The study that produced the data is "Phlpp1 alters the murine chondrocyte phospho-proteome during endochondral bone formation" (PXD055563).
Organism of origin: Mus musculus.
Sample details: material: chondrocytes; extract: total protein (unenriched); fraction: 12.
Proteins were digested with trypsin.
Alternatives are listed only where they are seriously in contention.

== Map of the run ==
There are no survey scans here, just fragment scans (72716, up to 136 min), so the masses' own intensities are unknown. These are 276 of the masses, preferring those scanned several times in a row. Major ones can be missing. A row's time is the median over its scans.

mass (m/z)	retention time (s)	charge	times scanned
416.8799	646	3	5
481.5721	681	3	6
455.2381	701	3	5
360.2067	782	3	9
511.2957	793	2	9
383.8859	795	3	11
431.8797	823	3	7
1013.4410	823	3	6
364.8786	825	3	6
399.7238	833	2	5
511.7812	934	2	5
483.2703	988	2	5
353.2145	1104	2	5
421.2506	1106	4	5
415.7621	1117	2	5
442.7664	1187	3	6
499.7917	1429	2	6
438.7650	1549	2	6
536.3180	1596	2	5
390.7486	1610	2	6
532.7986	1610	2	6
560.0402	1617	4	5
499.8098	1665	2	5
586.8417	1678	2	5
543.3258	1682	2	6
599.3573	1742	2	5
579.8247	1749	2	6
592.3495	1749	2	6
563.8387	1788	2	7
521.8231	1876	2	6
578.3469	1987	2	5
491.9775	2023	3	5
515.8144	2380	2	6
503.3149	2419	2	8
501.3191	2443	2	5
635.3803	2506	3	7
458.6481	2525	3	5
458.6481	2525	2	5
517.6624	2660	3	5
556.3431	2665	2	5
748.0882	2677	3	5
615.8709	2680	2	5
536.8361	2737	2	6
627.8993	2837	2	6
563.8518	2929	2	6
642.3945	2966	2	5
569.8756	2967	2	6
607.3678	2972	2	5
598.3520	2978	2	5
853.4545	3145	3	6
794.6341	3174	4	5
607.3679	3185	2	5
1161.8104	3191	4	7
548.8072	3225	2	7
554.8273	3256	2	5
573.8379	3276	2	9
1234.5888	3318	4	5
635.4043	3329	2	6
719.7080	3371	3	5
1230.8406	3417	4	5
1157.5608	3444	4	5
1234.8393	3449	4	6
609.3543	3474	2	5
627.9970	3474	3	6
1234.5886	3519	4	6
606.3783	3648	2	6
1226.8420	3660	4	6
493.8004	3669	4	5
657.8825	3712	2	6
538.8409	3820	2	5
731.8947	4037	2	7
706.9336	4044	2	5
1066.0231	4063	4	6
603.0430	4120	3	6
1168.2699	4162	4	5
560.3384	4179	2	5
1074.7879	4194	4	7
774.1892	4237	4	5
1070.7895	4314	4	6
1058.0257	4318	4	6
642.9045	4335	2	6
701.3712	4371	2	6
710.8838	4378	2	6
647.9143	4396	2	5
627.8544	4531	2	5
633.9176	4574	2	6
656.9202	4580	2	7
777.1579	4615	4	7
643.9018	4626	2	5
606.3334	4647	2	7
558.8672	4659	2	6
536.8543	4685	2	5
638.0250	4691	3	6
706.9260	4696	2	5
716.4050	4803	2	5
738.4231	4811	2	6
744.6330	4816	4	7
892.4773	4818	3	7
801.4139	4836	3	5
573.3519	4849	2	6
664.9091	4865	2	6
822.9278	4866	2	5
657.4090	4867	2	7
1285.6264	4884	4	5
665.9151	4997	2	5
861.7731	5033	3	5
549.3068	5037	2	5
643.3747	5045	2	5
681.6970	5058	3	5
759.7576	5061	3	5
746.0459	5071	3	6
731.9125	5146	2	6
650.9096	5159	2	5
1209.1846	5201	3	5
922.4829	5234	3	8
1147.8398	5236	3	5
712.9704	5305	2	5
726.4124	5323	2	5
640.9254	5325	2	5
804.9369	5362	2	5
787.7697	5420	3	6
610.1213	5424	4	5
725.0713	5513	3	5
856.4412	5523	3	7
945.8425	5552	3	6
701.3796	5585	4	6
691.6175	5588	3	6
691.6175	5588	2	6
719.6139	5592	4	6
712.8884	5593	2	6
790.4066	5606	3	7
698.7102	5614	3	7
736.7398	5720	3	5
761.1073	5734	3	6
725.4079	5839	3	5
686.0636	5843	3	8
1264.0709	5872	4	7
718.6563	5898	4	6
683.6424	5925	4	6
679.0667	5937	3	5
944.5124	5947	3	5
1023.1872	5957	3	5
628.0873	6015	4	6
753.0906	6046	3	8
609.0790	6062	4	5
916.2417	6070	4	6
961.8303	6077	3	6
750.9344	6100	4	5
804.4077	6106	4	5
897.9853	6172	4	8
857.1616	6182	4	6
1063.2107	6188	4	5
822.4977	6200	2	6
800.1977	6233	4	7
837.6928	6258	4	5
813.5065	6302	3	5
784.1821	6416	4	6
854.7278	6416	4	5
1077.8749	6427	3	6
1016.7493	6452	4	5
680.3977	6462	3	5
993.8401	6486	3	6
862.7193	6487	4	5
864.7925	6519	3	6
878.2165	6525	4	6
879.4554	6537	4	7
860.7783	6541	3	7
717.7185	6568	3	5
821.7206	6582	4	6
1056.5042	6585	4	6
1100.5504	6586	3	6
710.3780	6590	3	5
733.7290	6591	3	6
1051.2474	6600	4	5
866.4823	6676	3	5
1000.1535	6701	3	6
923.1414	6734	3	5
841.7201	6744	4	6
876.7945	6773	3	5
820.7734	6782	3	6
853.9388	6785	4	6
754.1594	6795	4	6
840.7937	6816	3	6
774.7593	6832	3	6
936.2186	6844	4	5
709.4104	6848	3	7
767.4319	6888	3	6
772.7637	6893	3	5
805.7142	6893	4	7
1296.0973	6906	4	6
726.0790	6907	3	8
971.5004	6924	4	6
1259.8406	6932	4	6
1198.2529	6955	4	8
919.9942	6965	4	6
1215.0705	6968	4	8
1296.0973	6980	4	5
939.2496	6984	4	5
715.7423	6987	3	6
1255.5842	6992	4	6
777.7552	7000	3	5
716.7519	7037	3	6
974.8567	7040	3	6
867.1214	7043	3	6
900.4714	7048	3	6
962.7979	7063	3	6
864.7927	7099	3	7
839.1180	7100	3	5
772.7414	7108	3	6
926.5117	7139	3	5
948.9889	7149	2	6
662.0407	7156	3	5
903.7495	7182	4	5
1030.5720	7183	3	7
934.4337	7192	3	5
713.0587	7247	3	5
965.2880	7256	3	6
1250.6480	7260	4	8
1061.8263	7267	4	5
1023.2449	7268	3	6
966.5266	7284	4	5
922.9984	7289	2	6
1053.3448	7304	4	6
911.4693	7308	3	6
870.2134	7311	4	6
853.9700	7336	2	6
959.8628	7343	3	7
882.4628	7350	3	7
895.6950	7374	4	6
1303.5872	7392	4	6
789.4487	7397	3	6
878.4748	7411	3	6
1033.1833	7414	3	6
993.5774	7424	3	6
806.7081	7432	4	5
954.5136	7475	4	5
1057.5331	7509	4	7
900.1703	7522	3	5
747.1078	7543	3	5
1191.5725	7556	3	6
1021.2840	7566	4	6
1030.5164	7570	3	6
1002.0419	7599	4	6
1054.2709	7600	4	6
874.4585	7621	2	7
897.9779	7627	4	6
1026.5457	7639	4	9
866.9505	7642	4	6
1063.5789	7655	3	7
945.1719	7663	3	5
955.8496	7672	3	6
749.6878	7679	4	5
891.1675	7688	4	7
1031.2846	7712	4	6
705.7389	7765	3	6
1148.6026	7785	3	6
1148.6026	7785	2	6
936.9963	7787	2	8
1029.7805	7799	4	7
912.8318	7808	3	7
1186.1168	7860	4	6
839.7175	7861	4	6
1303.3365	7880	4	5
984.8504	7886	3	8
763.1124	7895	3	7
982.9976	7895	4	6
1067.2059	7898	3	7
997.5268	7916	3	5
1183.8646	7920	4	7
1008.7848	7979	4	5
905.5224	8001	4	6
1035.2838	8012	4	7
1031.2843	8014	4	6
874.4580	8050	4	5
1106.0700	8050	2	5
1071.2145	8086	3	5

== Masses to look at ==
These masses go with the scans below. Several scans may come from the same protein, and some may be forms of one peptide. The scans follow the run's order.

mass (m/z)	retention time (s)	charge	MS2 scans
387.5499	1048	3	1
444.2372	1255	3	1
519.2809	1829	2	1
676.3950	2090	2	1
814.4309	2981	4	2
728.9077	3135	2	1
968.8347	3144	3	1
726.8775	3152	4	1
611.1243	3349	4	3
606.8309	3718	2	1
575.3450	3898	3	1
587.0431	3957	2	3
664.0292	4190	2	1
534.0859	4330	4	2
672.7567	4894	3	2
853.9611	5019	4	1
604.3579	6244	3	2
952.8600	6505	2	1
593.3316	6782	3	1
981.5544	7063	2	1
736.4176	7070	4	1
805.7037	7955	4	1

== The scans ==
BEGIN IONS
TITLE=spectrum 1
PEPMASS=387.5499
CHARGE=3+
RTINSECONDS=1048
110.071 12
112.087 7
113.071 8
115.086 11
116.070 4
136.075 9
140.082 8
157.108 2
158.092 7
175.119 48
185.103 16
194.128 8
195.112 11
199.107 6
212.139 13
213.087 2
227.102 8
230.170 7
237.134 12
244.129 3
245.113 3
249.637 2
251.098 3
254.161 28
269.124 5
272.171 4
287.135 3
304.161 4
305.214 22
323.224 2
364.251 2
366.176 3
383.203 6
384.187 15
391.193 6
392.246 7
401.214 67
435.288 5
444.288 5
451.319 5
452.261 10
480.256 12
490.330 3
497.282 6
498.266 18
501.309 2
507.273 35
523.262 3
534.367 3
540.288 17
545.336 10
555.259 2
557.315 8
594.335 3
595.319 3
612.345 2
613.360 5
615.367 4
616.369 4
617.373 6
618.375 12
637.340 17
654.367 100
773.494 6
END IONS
Fragment matches:
| m/z | ion |
|---|---|
| 175.119 | y1 +R |
| 304.161 | y2 +E |
| 401.214 | y3 +P |
| 557.315 | y4 +R |
| 654.367 | y5 +P |
| 392.246 | b1 +(tmtpro)-S |
| 507.273 | b2 +D |
| 157.108 | y1-H2O |
| 158.092 | y1-NH3 |
| 287.135 | y2-NH3 |
| 383.203 | y3-H2O |
| 384.187 | y3-NH3 |
| 540.288 | y4-NH3 |
| 637.340 | y5-NH3 |
| 364.251 | a1 |
| 199.107 | internal PE-CO |
| 213.087 | internal DP |
| 227.102 | internal PE |
| 254.161 | internal PR |
| 480.256 | internal PRPE |
| 112.087 | imm R-NH3 |
| 305.214 | intact tag |
Best match: (tmtpro)-SDPRPER
Reliability: 0.98
Next best: none
Source protein: Nesprin-1 (Syne1, Q6ZWR6)

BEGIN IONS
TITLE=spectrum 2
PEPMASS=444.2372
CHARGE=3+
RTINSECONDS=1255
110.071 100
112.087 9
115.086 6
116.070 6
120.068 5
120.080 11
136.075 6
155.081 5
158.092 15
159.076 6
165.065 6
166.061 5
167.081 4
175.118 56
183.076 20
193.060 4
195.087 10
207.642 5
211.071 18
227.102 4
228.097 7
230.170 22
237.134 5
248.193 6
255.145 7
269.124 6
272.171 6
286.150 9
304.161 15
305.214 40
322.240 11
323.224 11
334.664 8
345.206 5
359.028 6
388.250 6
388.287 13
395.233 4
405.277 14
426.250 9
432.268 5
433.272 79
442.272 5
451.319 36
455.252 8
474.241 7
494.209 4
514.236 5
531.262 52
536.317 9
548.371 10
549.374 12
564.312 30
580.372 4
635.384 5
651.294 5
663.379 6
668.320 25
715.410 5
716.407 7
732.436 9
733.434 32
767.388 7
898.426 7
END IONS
Fragment matches:
| m/z | ion |
|---|---|
| 175.118 | y1 +R |
| 474.241 | y4 +GNQ |
| 531.262 | y5 +G |
| 668.320 | y6 +H |
| 334.664 | y6 2+ |
| 767.388 | y7 +V |
| 898.426 | y8 +M |
| 433.272 | b1 +(tmtpro)-Q |
| 564.312 | b2 +M |
| 663.379 | b3 +V |
| 158.092 | y1-NH3 |
| 286.150 | y2-NH3 |
| 514.236 | y5-NH3 |
| 651.294 | y6-NH3 |
| 405.277 | a1 |
| 536.317 | a2 |
| 635.384 | a3 |
| 195.087 | internal HG |
| 237.134 | internal VH |
| 110.071 | imm H |
| 112.087 | imm R-NH3 |
| 305.214 | intact tag |
Best match: (tmtpro)-QMVHGGNQR
Reliability: 0.99
Next best: none
Source protein: Nesprin-1 (Syne1, Q6ZWR6)

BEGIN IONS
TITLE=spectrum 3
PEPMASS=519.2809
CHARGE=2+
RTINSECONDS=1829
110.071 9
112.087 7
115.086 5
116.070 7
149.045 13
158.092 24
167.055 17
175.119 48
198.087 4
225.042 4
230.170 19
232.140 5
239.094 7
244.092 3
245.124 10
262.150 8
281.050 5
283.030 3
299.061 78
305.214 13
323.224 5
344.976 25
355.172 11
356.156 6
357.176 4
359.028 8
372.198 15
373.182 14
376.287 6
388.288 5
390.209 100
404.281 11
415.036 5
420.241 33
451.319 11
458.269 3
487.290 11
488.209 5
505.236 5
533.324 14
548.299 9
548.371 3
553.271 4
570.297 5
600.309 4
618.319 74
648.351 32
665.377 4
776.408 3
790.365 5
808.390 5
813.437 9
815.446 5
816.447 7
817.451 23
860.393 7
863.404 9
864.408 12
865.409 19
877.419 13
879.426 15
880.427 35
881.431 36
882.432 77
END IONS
Fragment matches:
| m/z | ion |
|---|---|
| 175.119 | y1 +R |
| 262.150 | y2 +S |
| 390.209 | y4 +GA |
| 505.236 | y5 +D |
| 618.319 | y6 +L |
| 420.241 | b1 +(tmtpro)-D |
| 533.324 | b2 +L |
| 648.351 | b3 +D |
| 776.408 | b5 +GA |
| 158.092 | y1-NH3 |
| 245.124 | y2-NH3 |
| 372.198 | y4-H2O |
| 373.182 | y4-NH3 |
| 488.209 | y5-NH3 |
| 600.309 | y6-H2O |
| 244.092 | internal DGA |
| 357.176 | internal LDGA |
| 112.087 | imm R-NH3 |
| 305.214 | intact tag |
Best match: (tmtpro)-DLDGASR
Reliability: 0.95
Next best: none
Source protein: RING finger protein 222 (Rnf222, Q8CEF8)

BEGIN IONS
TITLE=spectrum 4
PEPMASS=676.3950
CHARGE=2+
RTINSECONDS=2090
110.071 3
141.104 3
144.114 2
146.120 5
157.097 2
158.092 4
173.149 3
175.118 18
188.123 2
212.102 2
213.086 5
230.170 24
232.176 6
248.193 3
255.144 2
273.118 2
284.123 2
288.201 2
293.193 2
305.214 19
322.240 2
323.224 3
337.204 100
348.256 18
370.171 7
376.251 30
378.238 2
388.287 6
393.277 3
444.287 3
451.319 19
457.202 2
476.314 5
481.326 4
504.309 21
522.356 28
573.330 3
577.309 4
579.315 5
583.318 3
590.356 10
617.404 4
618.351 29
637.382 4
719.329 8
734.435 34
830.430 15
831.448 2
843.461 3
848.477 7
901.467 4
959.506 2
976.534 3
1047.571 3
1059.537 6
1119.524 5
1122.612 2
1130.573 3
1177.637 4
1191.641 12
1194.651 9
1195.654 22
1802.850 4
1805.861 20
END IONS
Fragment matches:
| m/z | ion |
|---|---|
| 451.319 | y1 +K(tmtpro) |
| 522.356 | y2 +A |
| 637.382 | y3 +D |
| 734.435 | y4 +P |
| 848.477 | y5 +N |
| 976.534 | y6 +Q |
| 376.251 | b1 +(tmtpro)-A |
| 504.309 | b2 +Q |
| 618.351 | b3 +N |
| 830.430 | b5 +PD |
| 901.467 | b6 +A |
| 831.448 | y5-NH3 |
| 959.506 | y6-NH3 |
| 348.256 | a1 |
| 476.314 | a2 |
| 590.356 | a3 |
| 284.123 | internal PDA |
| 305.214 | intact tag |
Best match: (tmtpro)-AQNPDAK(tmtpro)
Reliability: 0.99
Next best: none
Source protein: Matrix metalloproteinase-25 (Mmp25, Q3U435)

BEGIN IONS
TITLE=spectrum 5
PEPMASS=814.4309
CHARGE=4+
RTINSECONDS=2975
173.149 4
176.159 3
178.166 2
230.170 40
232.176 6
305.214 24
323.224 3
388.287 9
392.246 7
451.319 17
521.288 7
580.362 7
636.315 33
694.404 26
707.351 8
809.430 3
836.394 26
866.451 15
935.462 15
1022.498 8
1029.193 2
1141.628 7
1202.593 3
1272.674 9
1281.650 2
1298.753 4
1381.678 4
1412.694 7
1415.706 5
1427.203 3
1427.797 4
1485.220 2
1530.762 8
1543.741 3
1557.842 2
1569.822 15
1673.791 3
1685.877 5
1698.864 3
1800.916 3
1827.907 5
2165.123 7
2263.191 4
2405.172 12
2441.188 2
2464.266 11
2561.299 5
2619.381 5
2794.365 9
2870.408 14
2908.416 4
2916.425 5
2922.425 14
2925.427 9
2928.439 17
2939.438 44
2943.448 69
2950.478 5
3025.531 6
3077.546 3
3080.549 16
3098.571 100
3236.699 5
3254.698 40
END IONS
Fragment matches:
| m/z | ion |
|---|---|
| 451.319 | y1 +K(tmtpro) |
| 580.362 | y2 +E |
| 694.404 | y3 +N |
| 809.430 | y4 +D |
| 866.451 | y5 +G |
| 1298.753 | y6 +K(tmtpro) |
| 1427.797 | y7 +E |
| 1685.877 | y9 +EE |
| 1800.916 | y10 +D |
| 2619.381 | y15 |
| 392.246 | b1 +(tmtpro)-S |
| 521.288 | b2 +E |
| 636.315 | b3 +D |
| 707.351 | b4 +A |
| 836.394 | b5 +E |
| 935.462 | b6 +V |
| 1022.498 | b7 +S |
| 1569.822 | b9 +K(tmtpro)D |
| 1698.864 | b10 +E |
| 1827.907 | b11 +E |
| 2561.299 | b15 |
| 3254.698 | precursor |
| 305.214 | intact tag |
Best match: (tmtpro)-SEDAEVSK(tmtpro)DEEEK(tmtpro)GDNEK(tmtpro)
Reliability: 0.99
Next best: none
Source protein: High mobility group nucleosome-binding domain-containing protein 5 (Hmgn5, Q9JL35)

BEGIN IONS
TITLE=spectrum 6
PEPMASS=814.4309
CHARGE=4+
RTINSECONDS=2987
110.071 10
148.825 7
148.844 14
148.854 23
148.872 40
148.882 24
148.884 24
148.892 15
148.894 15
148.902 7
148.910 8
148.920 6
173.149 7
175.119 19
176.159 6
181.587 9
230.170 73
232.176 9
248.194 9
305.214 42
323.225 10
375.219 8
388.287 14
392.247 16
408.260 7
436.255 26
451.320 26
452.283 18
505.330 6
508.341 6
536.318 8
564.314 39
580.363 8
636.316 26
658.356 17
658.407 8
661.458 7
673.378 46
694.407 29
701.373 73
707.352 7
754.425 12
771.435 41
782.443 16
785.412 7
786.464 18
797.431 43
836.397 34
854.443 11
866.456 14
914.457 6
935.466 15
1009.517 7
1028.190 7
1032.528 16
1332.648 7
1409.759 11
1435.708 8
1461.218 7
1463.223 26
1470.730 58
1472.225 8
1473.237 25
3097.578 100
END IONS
Same precursor as scan 5 and at about the same time. The peaks in common include that scan's b3, b4, b5, b6, y1, y2, y3 and y5.
Fragment matches:
| m/z | ion |
|---|---|
| 451.320 | y1 +K(tmtpro) |
| 580.363 | y2 +E |
| 694.407 | y3 +N |
| 866.456 | y5 +GD |
| 392.247 | b1 +(tmtpro)-S |
| 636.316 | b3 +ED |
| 707.352 | b4 +A |
| 836.397 | b5 +E |
| 935.466 | b6 +V |
| 785.412 | b9 2+ +SK(tmtpro)D |
| 914.457 | b11 2+ +EE |
| 854.443 | b15 3+ |
| 305.214 | intact tag |
Best match: (tmtpro)-SEDAEVSK(tmtpro)DEEEK(tmtpro)GDNEK(tmtpro)
Reliability: 0.99
Next best: none
Source protein: High mobility group nucleosome-binding domain-containing protein 5 (Hmgn5, Q9JL35)

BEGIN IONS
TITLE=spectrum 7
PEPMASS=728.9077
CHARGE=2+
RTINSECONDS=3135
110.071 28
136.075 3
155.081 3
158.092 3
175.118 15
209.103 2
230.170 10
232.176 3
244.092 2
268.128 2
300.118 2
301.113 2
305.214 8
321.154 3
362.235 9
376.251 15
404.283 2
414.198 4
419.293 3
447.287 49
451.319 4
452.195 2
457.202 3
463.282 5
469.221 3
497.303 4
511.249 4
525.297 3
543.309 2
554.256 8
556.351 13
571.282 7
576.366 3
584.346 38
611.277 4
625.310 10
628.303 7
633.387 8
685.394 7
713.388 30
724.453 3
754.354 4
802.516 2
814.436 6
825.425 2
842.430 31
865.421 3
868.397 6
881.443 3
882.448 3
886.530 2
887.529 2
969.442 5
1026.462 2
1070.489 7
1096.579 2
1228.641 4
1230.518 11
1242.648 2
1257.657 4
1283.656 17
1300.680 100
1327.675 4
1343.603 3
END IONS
Fragment matches:
| m/z | ion |
|---|---|
| 175.118 | y1 +R |
| 571.282 | y5 |
| 628.303 | y6 +G |
| 881.443 | y9 +GPV |
| 362.235 | b1 +(tmtpro)-G |
| 463.282 | b2 +T |
| 576.366 | b3 +I |
| 633.387 | b4 +G |
| 886.530 | b7 +PVG |
| 158.092 | y1-NH3 |
| 457.202 | y4-NH3 |
| 554.256 | y5-NH3 |
| 611.277 | y6-NH3 |
| 305.214 | intact tag |
Best match: (tmtpro)-GTIGPVGPP(ox)GER
Reliability: 0.40
Next best: none of these (0.60)
Source protein: Collectin-12 (Colec12, Q8K4Q8), if the peptide is right

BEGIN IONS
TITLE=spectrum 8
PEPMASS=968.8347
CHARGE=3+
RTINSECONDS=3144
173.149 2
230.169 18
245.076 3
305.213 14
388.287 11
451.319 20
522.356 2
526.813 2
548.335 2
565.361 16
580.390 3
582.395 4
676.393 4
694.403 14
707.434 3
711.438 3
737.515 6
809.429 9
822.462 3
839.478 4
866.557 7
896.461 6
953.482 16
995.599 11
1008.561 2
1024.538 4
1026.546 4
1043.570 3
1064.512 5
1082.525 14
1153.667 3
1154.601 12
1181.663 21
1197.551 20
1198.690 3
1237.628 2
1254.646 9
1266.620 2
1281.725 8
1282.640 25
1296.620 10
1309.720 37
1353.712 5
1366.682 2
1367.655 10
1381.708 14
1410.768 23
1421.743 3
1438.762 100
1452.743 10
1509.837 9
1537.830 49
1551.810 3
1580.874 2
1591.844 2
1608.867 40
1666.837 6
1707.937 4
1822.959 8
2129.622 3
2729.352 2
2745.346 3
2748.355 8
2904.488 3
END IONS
Fragment matches:
| m/z | ion |
|---|---|
| 451.319 | y1 +K(tmtpro) |
| 565.361 | y2 +N |
| 694.403 | y3 +E |
| 809.429 | y4 +D |
| 896.461 | y5 +S |
| 953.482 | y6 +G |
| 1082.525 | y7 +E |
| 1197.551 | y8 +D |
| 1296.620 | y9 +V |
| 1367.655 | y10 +A |
| 737.515 | b1 +(tmtpro)-K(tmtpro) |
| 866.557 | b2 +E |
| 995.599 | b3 +E |
| 526.813 | b4 2+ +G |
| 1181.663 | b5 +E |
| 1309.720 | b6 +Q |
| 1438.762 | b7 +E |
| 1537.830 | b8 +V |
| 1608.867 | b9 +A |
| 1707.937 | b10 +V |
| 1822.959 | b11 +D |
| 548.335 | y2-NH3 |
| 676.393 | y3-H2O |
| 1064.512 | y7-H2O |
| 1421.743 | b7-NH3 |
| 1591.844 | b9-NH3 |
| 1153.667 | a5 |
| 1281.725 | a6 |
| 1410.768 | a7 |
| 1509.837 | a8 |
| 1580.874 | a9 |
| 1452.743 | precursor 2+ |
| 2904.488 | precursor |
| 245.076 | internal DE |
| 305.213 | intact tag |
Best match: (tmtpro)-K(tmtpro)EEGEQEVAVDEGSDENK(tmtpro)
Reliability: 0.99
Next best: none
Source protein: High mobility group nucleosome-binding domain-containing protein 5 (Hmgn5, Q9JL35)

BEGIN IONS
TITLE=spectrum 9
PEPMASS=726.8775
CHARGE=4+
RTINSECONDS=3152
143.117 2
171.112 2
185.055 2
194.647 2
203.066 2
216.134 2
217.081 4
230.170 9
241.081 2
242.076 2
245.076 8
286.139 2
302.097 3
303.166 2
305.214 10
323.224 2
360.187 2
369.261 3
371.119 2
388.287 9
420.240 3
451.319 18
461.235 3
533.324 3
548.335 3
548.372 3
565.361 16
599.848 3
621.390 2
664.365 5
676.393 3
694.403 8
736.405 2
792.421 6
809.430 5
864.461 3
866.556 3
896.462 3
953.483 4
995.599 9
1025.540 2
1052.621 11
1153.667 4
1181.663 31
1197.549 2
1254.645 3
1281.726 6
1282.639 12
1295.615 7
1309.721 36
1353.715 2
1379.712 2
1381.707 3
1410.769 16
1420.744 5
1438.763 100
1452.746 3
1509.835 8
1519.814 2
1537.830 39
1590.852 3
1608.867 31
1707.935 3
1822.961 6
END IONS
Same neutral mass as scan 8, in a different charge state and at about the same time. Recurring here: that scan's b11, y1, y2, y3, y4, y5, y6 and y8.
Fragment matches:
| m/z | ion |
|---|---|
| 451.319 | y1 +K(tmtpro) |
| 565.361 | y2 +N |
| 694.403 | y3 +E |
| 809.430 | y4 +D |
| 896.462 | y5 +S |
| 953.483 | y6 +G |
| 1197.549 | y8 +DE |
| 369.261 | b1 2+ +(tmtpro)-K(tmtpro) |
| 866.556 | b2 +E |
| 995.599 | b3 +E |
| 1052.621 | b4 +G |
| 1181.663 | b5 +E |
| 1309.721 | b6 +Q |
| 1438.763 | b7 +E |
| 1537.830 | b8 +V |
| 1608.867 | b9 +A |
| 1707.935 | b10 +V |
| 1822.961 | b11 +D |
| 548.335 | y2-NH3 |
| 676.393 | y3-H2O |
| 1420.744 | b7-H2O |
| 1519.814 | b8-H2O |
| 1590.852 | b9-H2O |
| 1153.667 | a5 |
| 1281.726 | a6 |
| 1410.769 | a7 |
| 1509.835 | a8 |
| 1452.746 | precursor 2+ |
| 143.117 | internal VA-CO |
| 171.112 | internal VA |
| 185.055 | internal SD-H2O |
| 203.066 | internal SD |
| 217.081 | internal DE-CO |
| 245.076 | internal DE |
| 286.139 | internal AVD |
| 302.097 | internal DEG |
| 305.214 | intact tag |
Best match: (tmtpro)-K(tmtpro)EEGEQEVAVDEGSDENK(tmtpro)
Reliability: 0.99
Next best: none
Source protein: High mobility group nucleosome-binding domain-containing protein 5 (Hmgn5, Q9JL35)

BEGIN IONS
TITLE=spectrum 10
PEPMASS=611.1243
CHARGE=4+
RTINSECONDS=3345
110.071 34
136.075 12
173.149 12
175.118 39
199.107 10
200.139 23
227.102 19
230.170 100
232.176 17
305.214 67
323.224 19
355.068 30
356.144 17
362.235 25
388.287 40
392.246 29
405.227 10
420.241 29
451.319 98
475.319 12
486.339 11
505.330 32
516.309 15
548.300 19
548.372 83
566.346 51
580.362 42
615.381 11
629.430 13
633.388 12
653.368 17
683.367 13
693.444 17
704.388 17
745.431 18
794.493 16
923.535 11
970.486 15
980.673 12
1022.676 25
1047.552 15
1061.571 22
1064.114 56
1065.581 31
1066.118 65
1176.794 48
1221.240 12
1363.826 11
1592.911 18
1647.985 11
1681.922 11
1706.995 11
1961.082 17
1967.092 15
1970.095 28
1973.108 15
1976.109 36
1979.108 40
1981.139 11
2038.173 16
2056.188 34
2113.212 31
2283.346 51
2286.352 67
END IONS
Fragment matches:
| m/z | ion |
|---|---|
| 451.319 | y1 +K(tmtpro) |
| 580.362 | y2 +E |
| 693.444 | y3 +I |
| 794.493 | y4 +T |
| 923.535 | y5 +E |
| 362.235 | b1 +(tmtpro)-G |
| 1647.985 | b6 |
| 1221.240 | precursor 2+ |
| 136.075 | imm Y |
| 305.214 | intact tag |
Best match: (tmtpro)-GK(tmtpro)YK(tmtpro)EETIEK(tmtpro)
Reliability: 0.90
Next best: none
Source protein: Large ribosomal subunit protein uL24 (Rpl26, P61255)

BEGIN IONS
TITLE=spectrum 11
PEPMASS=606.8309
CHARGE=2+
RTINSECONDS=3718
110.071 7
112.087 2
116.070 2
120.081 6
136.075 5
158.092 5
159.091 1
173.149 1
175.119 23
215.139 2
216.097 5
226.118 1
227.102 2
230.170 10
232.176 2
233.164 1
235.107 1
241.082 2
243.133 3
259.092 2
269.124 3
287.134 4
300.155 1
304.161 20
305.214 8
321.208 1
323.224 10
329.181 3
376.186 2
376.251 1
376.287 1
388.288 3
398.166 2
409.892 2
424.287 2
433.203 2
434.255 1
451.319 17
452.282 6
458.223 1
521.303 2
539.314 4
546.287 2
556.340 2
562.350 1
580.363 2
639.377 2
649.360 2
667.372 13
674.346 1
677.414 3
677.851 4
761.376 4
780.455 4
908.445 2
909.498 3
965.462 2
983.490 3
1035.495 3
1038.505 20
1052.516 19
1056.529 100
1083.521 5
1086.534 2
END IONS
Fragment matches:
| m/z | ion |
|---|---|
| 175.119 | y1 +R |
| 304.161 | y2 +E |
| 433.203 | y3 +E |
| 546.287 | y4 +L |
| 674.346 | y5 +Q |
| 761.376 | y6 +S |
| 452.282 | b1 +(tmtpro)-F |
| 539.314 | b2 +S |
| 667.372 | b3 +Q |
| 780.455 | b4 +L |
| 909.498 | b5 +E |
| 158.092 | y1-NH3 |
| 287.134 | y2-NH3 |
| 521.303 | b2-H2O |
| 649.360 | b3-H2O |
| 424.287 | a1 |
| 639.377 | a3 |
| 329.181 | internal SQL |
| 458.223 | internal SQLE |
| 112.087 | imm R-NH3 |
| 120.081 | imm F |
| 305.214 | intact tag |
Best match: (tmtpro)-FSQLEER
Reliability: 0.99
Next best: none
Source protein: Collectin-12 (Colec12, Q8K4Q8)

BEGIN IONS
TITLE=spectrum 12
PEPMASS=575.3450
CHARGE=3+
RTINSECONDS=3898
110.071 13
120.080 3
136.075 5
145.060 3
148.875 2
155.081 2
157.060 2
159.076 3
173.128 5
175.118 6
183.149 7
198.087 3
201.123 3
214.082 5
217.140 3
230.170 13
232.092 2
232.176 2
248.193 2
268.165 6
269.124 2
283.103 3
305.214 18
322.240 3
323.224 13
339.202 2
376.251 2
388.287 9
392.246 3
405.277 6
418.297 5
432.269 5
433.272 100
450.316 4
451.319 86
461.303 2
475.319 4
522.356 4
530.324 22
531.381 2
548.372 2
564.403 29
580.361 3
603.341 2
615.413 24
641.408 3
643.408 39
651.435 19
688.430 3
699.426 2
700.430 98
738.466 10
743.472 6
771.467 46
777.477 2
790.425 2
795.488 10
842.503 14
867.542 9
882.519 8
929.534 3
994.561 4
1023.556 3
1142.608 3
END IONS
Fragment matches:
| m/z | ion |
|---|---|
| 451.319 | y1 +K(tmtpro) |
| 564.403 | y2 +L |
| 651.435 | y3 +S |
| 738.466 | y4 +S |
| 795.488 | y5 +G |
| 882.519 | y6 +S |
| 433.272 | b1 +(tmtpro)-Q |
| 530.324 | b2 +P |
| 643.408 | b3 +L |
| 700.430 | b4 +G |
| 771.467 | b5 +A |
| 842.503 | b6 +A |
| 929.534 | b7 +S |
| 777.477 | y5-H2O |
| 1142.608 | b10-H2O |
| 405.277 | a1 |
| 615.413 | a3 |
| 743.472 | a5 |
| 145.060 | internal SG |
| 159.076 | internal AS |
| 173.128 | internal SL-CO |
| 201.123 | internal SL |
| 214.082 | internal SGS-H2O |
| 232.092 | internal SGS |
| 268.165 | internal PLG |
| 339.202 | internal PLGA |
| 305.214 | intact tag |
Best match: (tmtpro)-QPLGAASGSSLK(tmtpro)
Reliability: 0.99
Next best: none
Source protein: Nuclear receptor coactivator 5 (Ncoa5, Q91W39)

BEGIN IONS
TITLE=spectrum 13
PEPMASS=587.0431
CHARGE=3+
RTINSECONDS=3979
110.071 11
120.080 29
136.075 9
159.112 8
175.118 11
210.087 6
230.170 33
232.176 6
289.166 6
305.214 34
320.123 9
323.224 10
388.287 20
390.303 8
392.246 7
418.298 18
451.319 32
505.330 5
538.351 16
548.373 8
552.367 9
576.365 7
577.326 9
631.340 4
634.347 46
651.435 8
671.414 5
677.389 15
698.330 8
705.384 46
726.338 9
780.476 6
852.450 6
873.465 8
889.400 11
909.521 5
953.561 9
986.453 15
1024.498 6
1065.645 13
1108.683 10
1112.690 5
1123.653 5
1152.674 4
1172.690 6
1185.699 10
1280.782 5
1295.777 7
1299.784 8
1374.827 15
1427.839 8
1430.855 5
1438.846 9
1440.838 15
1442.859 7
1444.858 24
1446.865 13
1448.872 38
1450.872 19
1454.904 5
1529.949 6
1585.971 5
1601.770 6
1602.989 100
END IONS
Fragment matches:
| m/z | ion |
|---|---|
| 451.319 | y1 +K(tmtpro) |
| 538.351 | y2 +S |
| 651.435 | y3 +I |
| 780.476 | y4 +E |
| 909.521 | y5 +E |
| 671.414 | y6 2+ +K(tmtpro) |
| 418.298 | b1 +(tmtpro)-L |
| 1108.683 | b4 +K(tmtpro)EE |
| 390.303 | a1 |
| 305.214 | intact tag |
Best match: (tmtpro)-LK(tmtpro)EEISK(tmtpro)
Reliability: 0.90
Next best: none

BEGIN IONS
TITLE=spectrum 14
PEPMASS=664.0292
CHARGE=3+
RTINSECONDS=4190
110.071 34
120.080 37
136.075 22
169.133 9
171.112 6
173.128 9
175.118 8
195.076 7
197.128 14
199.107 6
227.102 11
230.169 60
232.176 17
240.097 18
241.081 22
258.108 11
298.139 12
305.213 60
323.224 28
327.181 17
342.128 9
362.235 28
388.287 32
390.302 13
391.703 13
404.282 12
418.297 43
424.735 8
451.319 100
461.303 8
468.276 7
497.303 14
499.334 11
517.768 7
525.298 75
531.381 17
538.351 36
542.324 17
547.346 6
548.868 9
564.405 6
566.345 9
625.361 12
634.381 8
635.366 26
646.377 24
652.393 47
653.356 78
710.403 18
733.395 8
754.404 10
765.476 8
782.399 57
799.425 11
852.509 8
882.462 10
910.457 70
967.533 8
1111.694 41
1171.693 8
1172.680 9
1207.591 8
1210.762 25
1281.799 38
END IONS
Fragment matches:
| m/z | ion |
|---|---|
| 451.319 | y1 +K(tmtpro) |
| 538.351 | y2 +S |
| 652.393 | y3 +N |
| 765.476 | y4 +L |
| 852.509 | y5 +S |
| 967.533 | y6 +D |
| 733.395 | y10 2+ |
| 362.235 | b1 +(tmtpro)-G |
| 525.298 | b2 +Y |
| 653.356 | b3 +Q |
| 782.399 | b4 +E |
| 910.457 | b5 +Q |
| 634.381 | y3-H2O |
| 635.366 | y3-NH3 |
| 1207.591 | b8-H2O |
| 497.303 | a2 |
| 625.361 | a3 |
| 754.404 | a4 |
| 882.462 | a5 |
| 240.097 | internal QE-H2O |
| 258.108 | internal QE |
| 136.075 | imm Y |
| 305.213 | intact tag |
Best match: (tmtpro)-GYQEQIDSLNSK(tmtpro)
Reliability: 0.99
Next best: none
Source protein: Nesprin-1 (Syne1, Q6ZWR6)

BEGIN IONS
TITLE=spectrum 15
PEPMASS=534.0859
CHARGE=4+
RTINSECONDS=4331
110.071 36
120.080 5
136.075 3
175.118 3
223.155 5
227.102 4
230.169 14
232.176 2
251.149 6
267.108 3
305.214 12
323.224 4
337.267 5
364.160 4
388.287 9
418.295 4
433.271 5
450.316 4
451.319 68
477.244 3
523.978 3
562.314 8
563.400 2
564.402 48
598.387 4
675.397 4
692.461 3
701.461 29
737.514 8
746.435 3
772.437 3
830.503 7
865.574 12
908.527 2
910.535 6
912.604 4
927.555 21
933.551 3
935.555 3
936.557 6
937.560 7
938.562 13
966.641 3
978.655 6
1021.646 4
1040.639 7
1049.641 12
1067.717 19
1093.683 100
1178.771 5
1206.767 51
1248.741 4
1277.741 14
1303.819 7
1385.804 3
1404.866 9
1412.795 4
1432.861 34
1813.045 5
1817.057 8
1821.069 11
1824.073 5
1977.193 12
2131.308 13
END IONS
Fragment matches:
| m/z | ion |
|---|---|
| 451.319 | y1 +K(tmtpro) |
| 564.402 | y2 +L |
| 701.461 | y3 +H |
| 830.503 | y4 +E |
| 927.555 | y5 +P |
| 1040.639 | y6 +L |
| 737.514 | b1 +(tmtpro)-K(tmtpro) |
| 865.574 | b2 +Q |
| 978.655 | b3 +L |
| 1093.683 | b4 +D |
| 1206.767 | b5 +L |
| 1303.819 | b6 +P |
| 1432.861 | b7 +E |
| 523.978 | b8 3+ +H |
| 910.535 | y5-NH3 |
| 1178.771 | a5 |
| 1404.866 | a7 |
| 223.155 | internal HL-CO |
| 227.102 | internal PE |
| 251.149 | internal HL |
| 267.108 | internal EH |
| 364.160 | internal PEH |
| 477.244 | internal LPEH |
| 110.071 | imm H |
| 305.214 | intact tag |
Best match: (tmtpro)-K(tmtpro)QLDLPEHLK(tmtpro)
Reliability: 0.99
Next best: none
Source protein: Riboflavin kinase (Rfk, Q8CFV9)

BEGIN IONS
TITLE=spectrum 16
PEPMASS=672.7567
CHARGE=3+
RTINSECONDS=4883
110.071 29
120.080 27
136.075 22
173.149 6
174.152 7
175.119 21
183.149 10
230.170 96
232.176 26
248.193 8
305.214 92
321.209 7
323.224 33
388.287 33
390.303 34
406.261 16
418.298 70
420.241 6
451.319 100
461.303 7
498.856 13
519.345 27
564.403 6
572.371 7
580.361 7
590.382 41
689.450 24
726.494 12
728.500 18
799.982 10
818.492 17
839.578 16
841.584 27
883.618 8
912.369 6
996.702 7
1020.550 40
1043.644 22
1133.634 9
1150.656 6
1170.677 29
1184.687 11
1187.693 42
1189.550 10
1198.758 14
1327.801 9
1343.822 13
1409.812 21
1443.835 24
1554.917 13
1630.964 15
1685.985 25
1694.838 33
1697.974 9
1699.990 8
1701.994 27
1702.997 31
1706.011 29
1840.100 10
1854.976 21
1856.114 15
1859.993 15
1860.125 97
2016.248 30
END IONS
Fragment matches:
| m/z | ion |
|---|---|
| 451.319 | y1 +K(tmtpro) |
| 883.618 | y2 +K(tmtpro) |
| 996.702 | y3 +L |
| 498.856 | y3 2+ |
| 1198.758 | y5 +SD |
| 1327.801 | y6 +E |
| 799.982 | y9 2+ +TAV |
| 418.298 | b1 +(tmtpro)-L |
| 519.345 | b2 +T |
| 590.382 | b3 +A |
| 689.450 | b4 +V |
| 818.492 | b5 +E |
| 1020.550 | b7 +SD |
| 1133.634 | b8 +L |
| 572.371 | b3-H2O |
| 390.303 | a1 |
| 2016.248 | precursor |
| 305.214 | intact tag |
Best match: (tmtpro)-LTAVESDLK(tmtpro)K(tmtpro)
Reliability: 0.99
Next best: none
Source protein: Collectin-12 (Colec12, Q8K4Q8)

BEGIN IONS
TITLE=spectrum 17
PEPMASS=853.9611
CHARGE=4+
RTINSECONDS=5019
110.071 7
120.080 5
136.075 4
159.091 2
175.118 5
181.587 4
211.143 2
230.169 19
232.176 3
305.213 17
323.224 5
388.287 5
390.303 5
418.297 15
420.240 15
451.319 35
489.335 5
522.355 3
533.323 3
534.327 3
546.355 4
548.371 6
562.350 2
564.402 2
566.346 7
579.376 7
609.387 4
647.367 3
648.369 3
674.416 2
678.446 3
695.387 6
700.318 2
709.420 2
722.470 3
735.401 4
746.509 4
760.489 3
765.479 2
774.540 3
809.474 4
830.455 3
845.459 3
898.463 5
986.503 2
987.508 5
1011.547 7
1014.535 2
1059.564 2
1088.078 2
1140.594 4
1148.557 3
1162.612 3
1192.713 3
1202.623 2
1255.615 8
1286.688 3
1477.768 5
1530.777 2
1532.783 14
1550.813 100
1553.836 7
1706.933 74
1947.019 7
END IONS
Fragment matches:
| m/z | ion |
|---|---|
| 451.319 | y1 +K(tmtpro) |
| 579.376 | y2 +Q |
| 678.446 | y3 +V |
| 765.479 | y4 +S |
| 418.297 | b1 +(tmtpro)-L |
| 489.335 | b2 +A |
| 1947.019 | b17 |
| 562.350 | y2-NH3 |
| 390.303 | a1 |
| 120.080 | imm F |
| 305.213 | intact tag |
Best match: (tmtpro)-LAPASTMASQRPVSSTGINFDNPSVQK(tmtpro) with an M+1 precursor
Reliability: 0.90
Next best: none
Source protein: Nuclear receptor coactivator 5 (Ncoa5, Q91W39)

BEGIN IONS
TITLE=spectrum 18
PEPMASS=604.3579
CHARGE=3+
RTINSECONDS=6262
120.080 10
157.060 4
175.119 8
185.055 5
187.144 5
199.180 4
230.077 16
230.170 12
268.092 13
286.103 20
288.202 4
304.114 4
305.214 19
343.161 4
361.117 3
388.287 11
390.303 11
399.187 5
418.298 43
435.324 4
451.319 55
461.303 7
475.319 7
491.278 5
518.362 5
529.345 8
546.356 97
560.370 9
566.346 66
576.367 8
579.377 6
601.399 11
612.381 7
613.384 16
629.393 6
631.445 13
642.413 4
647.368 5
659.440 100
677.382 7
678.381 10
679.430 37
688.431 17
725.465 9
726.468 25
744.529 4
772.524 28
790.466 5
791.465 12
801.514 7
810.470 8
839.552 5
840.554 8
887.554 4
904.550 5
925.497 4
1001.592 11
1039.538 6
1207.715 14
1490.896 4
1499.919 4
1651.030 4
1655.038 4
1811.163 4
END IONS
Fragment matches:
| m/z | ion |
|---|---|
| 451.319 | y1 +K(tmtpro) |
| 1039.538 | y6 |
| 418.298 | b1 +(tmtpro)-L |
| 546.356 | b2 +Q |
| 659.440 | b3 +L |
| 772.524 | b4 +I |
| 642.413 | b3-NH3 |
| 390.303 | a1 |
| 518.362 | a2 |
| 631.445 | a3 |
| 744.529 | a4 |
| 305.214 | intact tag |
Best match: (tmtpro)-LQLIEELC(cam)GK(tmtpro)
Reliability: 0.50
Next best: none of these (0.50)
Source protein: Nesprin-1 (Syne1, Q6ZWR6), if the peptide is right

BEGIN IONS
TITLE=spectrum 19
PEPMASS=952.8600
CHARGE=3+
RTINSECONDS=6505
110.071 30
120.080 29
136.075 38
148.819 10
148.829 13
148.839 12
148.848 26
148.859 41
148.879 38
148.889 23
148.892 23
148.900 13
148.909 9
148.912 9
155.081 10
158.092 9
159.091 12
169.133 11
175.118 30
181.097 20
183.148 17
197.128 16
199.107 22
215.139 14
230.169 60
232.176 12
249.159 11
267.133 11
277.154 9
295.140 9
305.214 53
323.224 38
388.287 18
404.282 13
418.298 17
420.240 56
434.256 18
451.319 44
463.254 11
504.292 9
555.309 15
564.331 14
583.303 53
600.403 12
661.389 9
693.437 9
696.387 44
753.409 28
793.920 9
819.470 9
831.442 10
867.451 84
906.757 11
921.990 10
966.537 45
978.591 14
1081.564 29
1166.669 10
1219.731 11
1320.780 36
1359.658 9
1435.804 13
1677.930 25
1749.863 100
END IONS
Fragment matches:
| m/z | ion |
|---|---|
| 175.118 | y1 +R |
| 978.591 | y5 |
| 1219.731 | y7 +QL |
| 1320.780 | y8 +T |
| 1435.804 | y9 +D |
| 1677.930 | y11 +EI |
| 420.240 | b1 +(tmtpro)-D |
| 583.303 | b2 +Y |
| 696.387 | b3 +L |
| 753.409 | b4 +G |
| 867.451 | b5 +N |
| 158.092 | y1-NH3 |
| 555.309 | a2 |
| 136.075 | imm Y |
| 305.214 | intact tag |
Best match: (tmtpro)-DYLGNPTIEIDTQLEELK(tmtpro)R with an M+1 precursor
Reliability: 0.99
Next best: none
Source protein: Nesprin-1 (Syne1, Q6ZWR6)

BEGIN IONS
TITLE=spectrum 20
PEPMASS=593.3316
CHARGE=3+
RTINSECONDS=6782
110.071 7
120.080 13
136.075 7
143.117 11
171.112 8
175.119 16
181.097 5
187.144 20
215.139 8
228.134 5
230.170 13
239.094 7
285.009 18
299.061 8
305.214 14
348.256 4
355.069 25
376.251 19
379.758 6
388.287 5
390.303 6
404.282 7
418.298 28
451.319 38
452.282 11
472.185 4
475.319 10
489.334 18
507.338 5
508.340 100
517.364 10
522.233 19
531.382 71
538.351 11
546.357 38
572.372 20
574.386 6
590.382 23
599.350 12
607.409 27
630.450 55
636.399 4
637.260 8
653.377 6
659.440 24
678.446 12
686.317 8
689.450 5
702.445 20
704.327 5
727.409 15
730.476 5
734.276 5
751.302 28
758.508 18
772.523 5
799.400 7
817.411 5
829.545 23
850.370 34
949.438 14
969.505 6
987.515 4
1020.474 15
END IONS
Fragment matches:
| m/z | ion |
|---|---|
| 175.119 | y1 +R |
| 522.233 | y4 +MTD |
| 637.260 | y5 +D |
| 751.302 | y6 +N |
| 850.370 | y7 +V |
| 949.438 | y8 +V |
| 1020.474 | y9 +A |
| 418.298 | b1 +(tmtpro)-I |
| 531.382 | b2 +L |
| 630.450 | b3 +V |
| 758.508 | b4 +Q |
| 829.545 | b5 +A |
| 734.276 | y6-NH3 |
| 390.303 | a1 |
| 305.214 | intact tag |
Best match: (tmtpro)-ILVQAVVNDMTDR
Reliability: 0.99
Next best: none
Source protein: Tetratricopeptide repeat protein 27 (Ttc27, Q8CD92)

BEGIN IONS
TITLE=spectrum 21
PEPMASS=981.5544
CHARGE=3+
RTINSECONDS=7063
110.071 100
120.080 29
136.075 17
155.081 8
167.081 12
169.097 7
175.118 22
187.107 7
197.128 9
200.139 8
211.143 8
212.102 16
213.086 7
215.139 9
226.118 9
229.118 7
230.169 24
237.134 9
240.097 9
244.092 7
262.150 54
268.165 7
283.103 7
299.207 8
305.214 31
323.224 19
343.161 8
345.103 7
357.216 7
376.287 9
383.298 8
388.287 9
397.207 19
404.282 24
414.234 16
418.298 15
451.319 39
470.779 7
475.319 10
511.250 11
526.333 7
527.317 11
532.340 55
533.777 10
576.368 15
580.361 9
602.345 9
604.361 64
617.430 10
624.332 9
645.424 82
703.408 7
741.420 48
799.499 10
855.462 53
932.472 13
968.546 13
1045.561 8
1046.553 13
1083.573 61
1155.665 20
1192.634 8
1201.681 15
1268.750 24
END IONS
Fragment matches:
| m/z | ion |
|---|---|
| 451.319 | y1 +K(tmtpro) |
| 580.361 | y2 +E |
| 1192.634 | y8 |
| 404.282 | b1 +(tmtpro)-V |
| 532.340 | b2 +Q |
| 645.424 | b3 +I |
| 799.499 | b5 +PG |
| 1155.665 | b8 +LEN |
| 1268.750 | b9 +L |
| 703.408 | b10 2+ +H |
| 376.287 | a1 |
| 617.430 | a3 |
| 268.165 | internal IPG |
| 397.207 | internal PGLE |
| 511.250 | internal PGLEN |
| 624.332 | internal PGLENL |
| 110.071 | imm H |
| 120.080 | imm F |
| 305.214 | intact tag |
Best match: (tmtpro)-VQIPGLENLHVFVPDSLAEEK(tmtpro)
Reliability: 0.99
Next best: none
Source protein: Mitogen-activated protein kinase kinase kinase 4 (Map3k4, O08648)

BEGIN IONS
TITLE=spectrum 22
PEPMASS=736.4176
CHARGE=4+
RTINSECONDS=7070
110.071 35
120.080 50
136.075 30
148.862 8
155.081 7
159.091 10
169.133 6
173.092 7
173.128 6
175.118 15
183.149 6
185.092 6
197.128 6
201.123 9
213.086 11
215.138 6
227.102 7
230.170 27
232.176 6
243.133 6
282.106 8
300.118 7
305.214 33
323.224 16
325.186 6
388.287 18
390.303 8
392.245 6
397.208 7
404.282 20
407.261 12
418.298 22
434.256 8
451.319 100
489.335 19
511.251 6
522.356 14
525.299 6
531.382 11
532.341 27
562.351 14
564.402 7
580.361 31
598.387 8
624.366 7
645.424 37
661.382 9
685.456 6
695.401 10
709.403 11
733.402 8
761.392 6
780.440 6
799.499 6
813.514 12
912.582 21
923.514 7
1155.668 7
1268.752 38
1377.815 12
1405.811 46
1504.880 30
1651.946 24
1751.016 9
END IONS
The same neutral mass as scan 21, at another charge and at about the same time. Recurring here: that scan's b1, b2, b3, b5, b8, b9, y1 and y2.
Fragment matches:
| m/z | ion |
|---|---|
| 451.319 | y1 +K(tmtpro) |
| 580.361 | y2 +E |
| 709.403 | y3 +E |
| 780.440 | y4 +A |
| 404.282 | b1 +(tmtpro)-V |
| 532.341 | b2 +Q |
| 645.424 | b3 +I |
| 799.499 | b5 +PG |
| 912.582 | b6 +L |
| 1155.668 | b8 +EN |
| 1268.752 | b9 +L |
| 1405.811 | b10 +H |
| 1504.880 | b11 +V |
| 1651.946 | b12 +F |
| 1751.016 | b13 +V |
| 562.351 | y2-H2O |
| 1377.815 | a10 |
| 155.081 | internal PG |
| 169.133 | internal VP-CO |
| 173.128 | internal SL-CO |
| 185.092 | internal PD-CO |
| 197.128 | internal VP |
| 201.123 | internal SL |
| 213.086 | internal PD |
| 215.138 | internal LE-CO |
| 243.133 | internal LE |
| 282.106 | internal PDS-H2O |
| 300.118 | internal PDS |
| 397.208 | internal PGLE |
| 511.251 | internal PGLEN |
| 110.071 | imm H |
| 120.080 | imm F |
| 305.214 | intact tag |
Best match: (tmtpro)-VQIPGLENLHVFVPDSLAEEK(tmtpro)
Reliability: 0.99
Next best: none
Source protein: Mitogen-activated protein kinase kinase kinase 4 (Map3k4, O08648)

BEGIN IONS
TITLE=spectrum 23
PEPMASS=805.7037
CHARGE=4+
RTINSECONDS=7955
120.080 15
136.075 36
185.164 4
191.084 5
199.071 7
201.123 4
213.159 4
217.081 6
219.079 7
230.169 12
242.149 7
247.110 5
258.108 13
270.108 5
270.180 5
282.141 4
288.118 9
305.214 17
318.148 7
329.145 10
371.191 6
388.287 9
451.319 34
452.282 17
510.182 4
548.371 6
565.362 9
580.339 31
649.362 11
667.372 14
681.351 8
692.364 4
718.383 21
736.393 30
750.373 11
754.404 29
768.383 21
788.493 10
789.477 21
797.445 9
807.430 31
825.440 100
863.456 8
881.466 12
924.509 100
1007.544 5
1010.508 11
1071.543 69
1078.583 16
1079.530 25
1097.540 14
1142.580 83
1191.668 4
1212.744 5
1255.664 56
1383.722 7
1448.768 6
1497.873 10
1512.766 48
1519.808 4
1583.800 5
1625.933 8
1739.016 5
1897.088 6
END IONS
Fragment matches:
| m/z | ion |
|---|---|
| 451.319 | y1 +K(tmtpro) |
| 1212.744 | y5 |
| 1497.873 | y8 +GDI |
| 1625.933 | y9 +Q |
| 1739.016 | y10 +I |
| 580.339 | y10 3+ |
| 1897.088 | y12 +SA |
| 681.351 | b3 +(tmtpro)-NFD |
| 768.383 | b4 +S |
| 881.466 | b5 +L |
| 1010.508 | b6 +E |
| 1097.540 | b7 +S |
| 750.373 | b4-H2O |
| 863.456 | b5-H2O |
| 1079.530 | b7-H2O |
| 120.080 | imm F |
| 305.214 | intact tag |
Best match: (tmtpro)-NFDSLESLISAIQGDIEEAK(tmtpro)K(tmtpro)
Reliability: 0.95
Next best: none
Source protein: Riboflavin kinase (Rfk, Q8CFV9)

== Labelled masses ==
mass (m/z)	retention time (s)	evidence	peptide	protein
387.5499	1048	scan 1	(tmtpro)-SDPRPER	Syne1
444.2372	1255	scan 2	(tmtpro)-QMVHGGNQR	Syne1
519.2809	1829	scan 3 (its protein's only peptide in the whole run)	(tmtpro)-DLDGASR	Rnf222 (rests on one peptide)
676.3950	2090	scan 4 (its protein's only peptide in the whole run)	(tmtpro)-AQNPDAK(tmtpro)	Mmp25 (rests on one peptide)
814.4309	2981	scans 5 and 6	(tmtpro)-SEDAEVSK(tmtpro)DEEEK(tmtpro)GDNEK(tmtpro)	Hmgn5
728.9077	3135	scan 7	(tmtpro)-GTIGPVGPP(ox)GER (only a guess)	Colec12, if the peptide is right
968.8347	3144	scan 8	(tmtpro)-K(tmtpro)EEGEQEVAVDEGSDENK(tmtpro)	Hmgn5
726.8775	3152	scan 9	(tmtpro)-K(tmtpro)EEGEQEVAVDEGSDENK(tmtpro)	Hmgn5
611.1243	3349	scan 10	(tmtpro)-GK(tmtpro)YK(tmtpro)EETIEK(tmtpro)	Rpl26
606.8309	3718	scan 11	(tmtpro)-FSQLEER	Colec12
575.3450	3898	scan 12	(tmtpro)-QPLGAASGSSLK(tmtpro)	Ncoa5
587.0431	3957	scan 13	(tmtpro)-LK(tmtpro)EEISK(tmtpro)	-
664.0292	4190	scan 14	(tmtpro)-GYQEQIDSLNSK(tmtpro)	Syne1
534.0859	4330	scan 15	(tmtpro)-K(tmtpro)QLDLPEHLK(tmtpro)	Rfk
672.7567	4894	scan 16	(tmtpro)-LTAVESDLK(tmtpro)K(tmtpro)	Colec12
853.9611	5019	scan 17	(tmtpro)-LAPASTMASQRPVSSTGINFDNPSVQK(tmtpro) with an M+1 precursor	Ncoa5
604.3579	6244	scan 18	(tmtpro)-LQLIEELC(cam)GK(tmtpro) (uncertain)	Syne1, if the peptide is right
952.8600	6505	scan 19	(tmtpro)-DYLGNPTIEIDTQLEELK(tmtpro)R with an M+1 precursor	Syne1
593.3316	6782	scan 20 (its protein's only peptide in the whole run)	(tmtpro)-ILVQAVVNDMTDR	Ttc27 (rests on one peptide)
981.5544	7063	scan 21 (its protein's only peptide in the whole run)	(tmtpro)-VQIPGLENLHVFVPDSLAEEK(tmtpro)	Map3k4 (rests on one peptide)
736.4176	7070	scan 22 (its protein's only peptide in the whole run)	(tmtpro)-VQIPGLENLHVFVPDSLAEEK(tmtpro)	Map3k4 (rests on one peptide)
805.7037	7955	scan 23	(tmtpro)-NFDSLESLISAIQGDIEEAK(tmtpro)K(tmtpro)	Rfk

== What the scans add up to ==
- Scans 1, 2, 14 and 19: 4 peptides of Nesprin-1 (Syne1, Q6ZWR6). These scans cover residues 5342-5360, 5799-5810, 8083-8091 and 8731-8737 of its 8799 residues. Scan 18 may belong here too.
- Scans 5, 6, 8 and 9: 2 peptides of High mobility group nucleosome-binding domain-containing protein 5 (Hmgn5, Q9JL35). These scans cover residues 167-184 and 363-380 of its 406 residues.
- Scans 11 and 16: 2 peptides of Collectin-12 (Colec12, Q8K4Q8). These scans cover residues 83-92 and 329-335 of its 742 residues. Scan 7 may belong here too.
- Scans 12 and 17: 2 peptides of Nuclear receptor coactivator 5 (Ncoa5, Q91W39). These scans cover residues 389-400 and 516-542 of its 579 residues.
- Scans 15 and 23: 2 peptides of Riboflavin kinase (Rfk, Q8CFV9). These scans cover residues 108-137 of its 155 residues.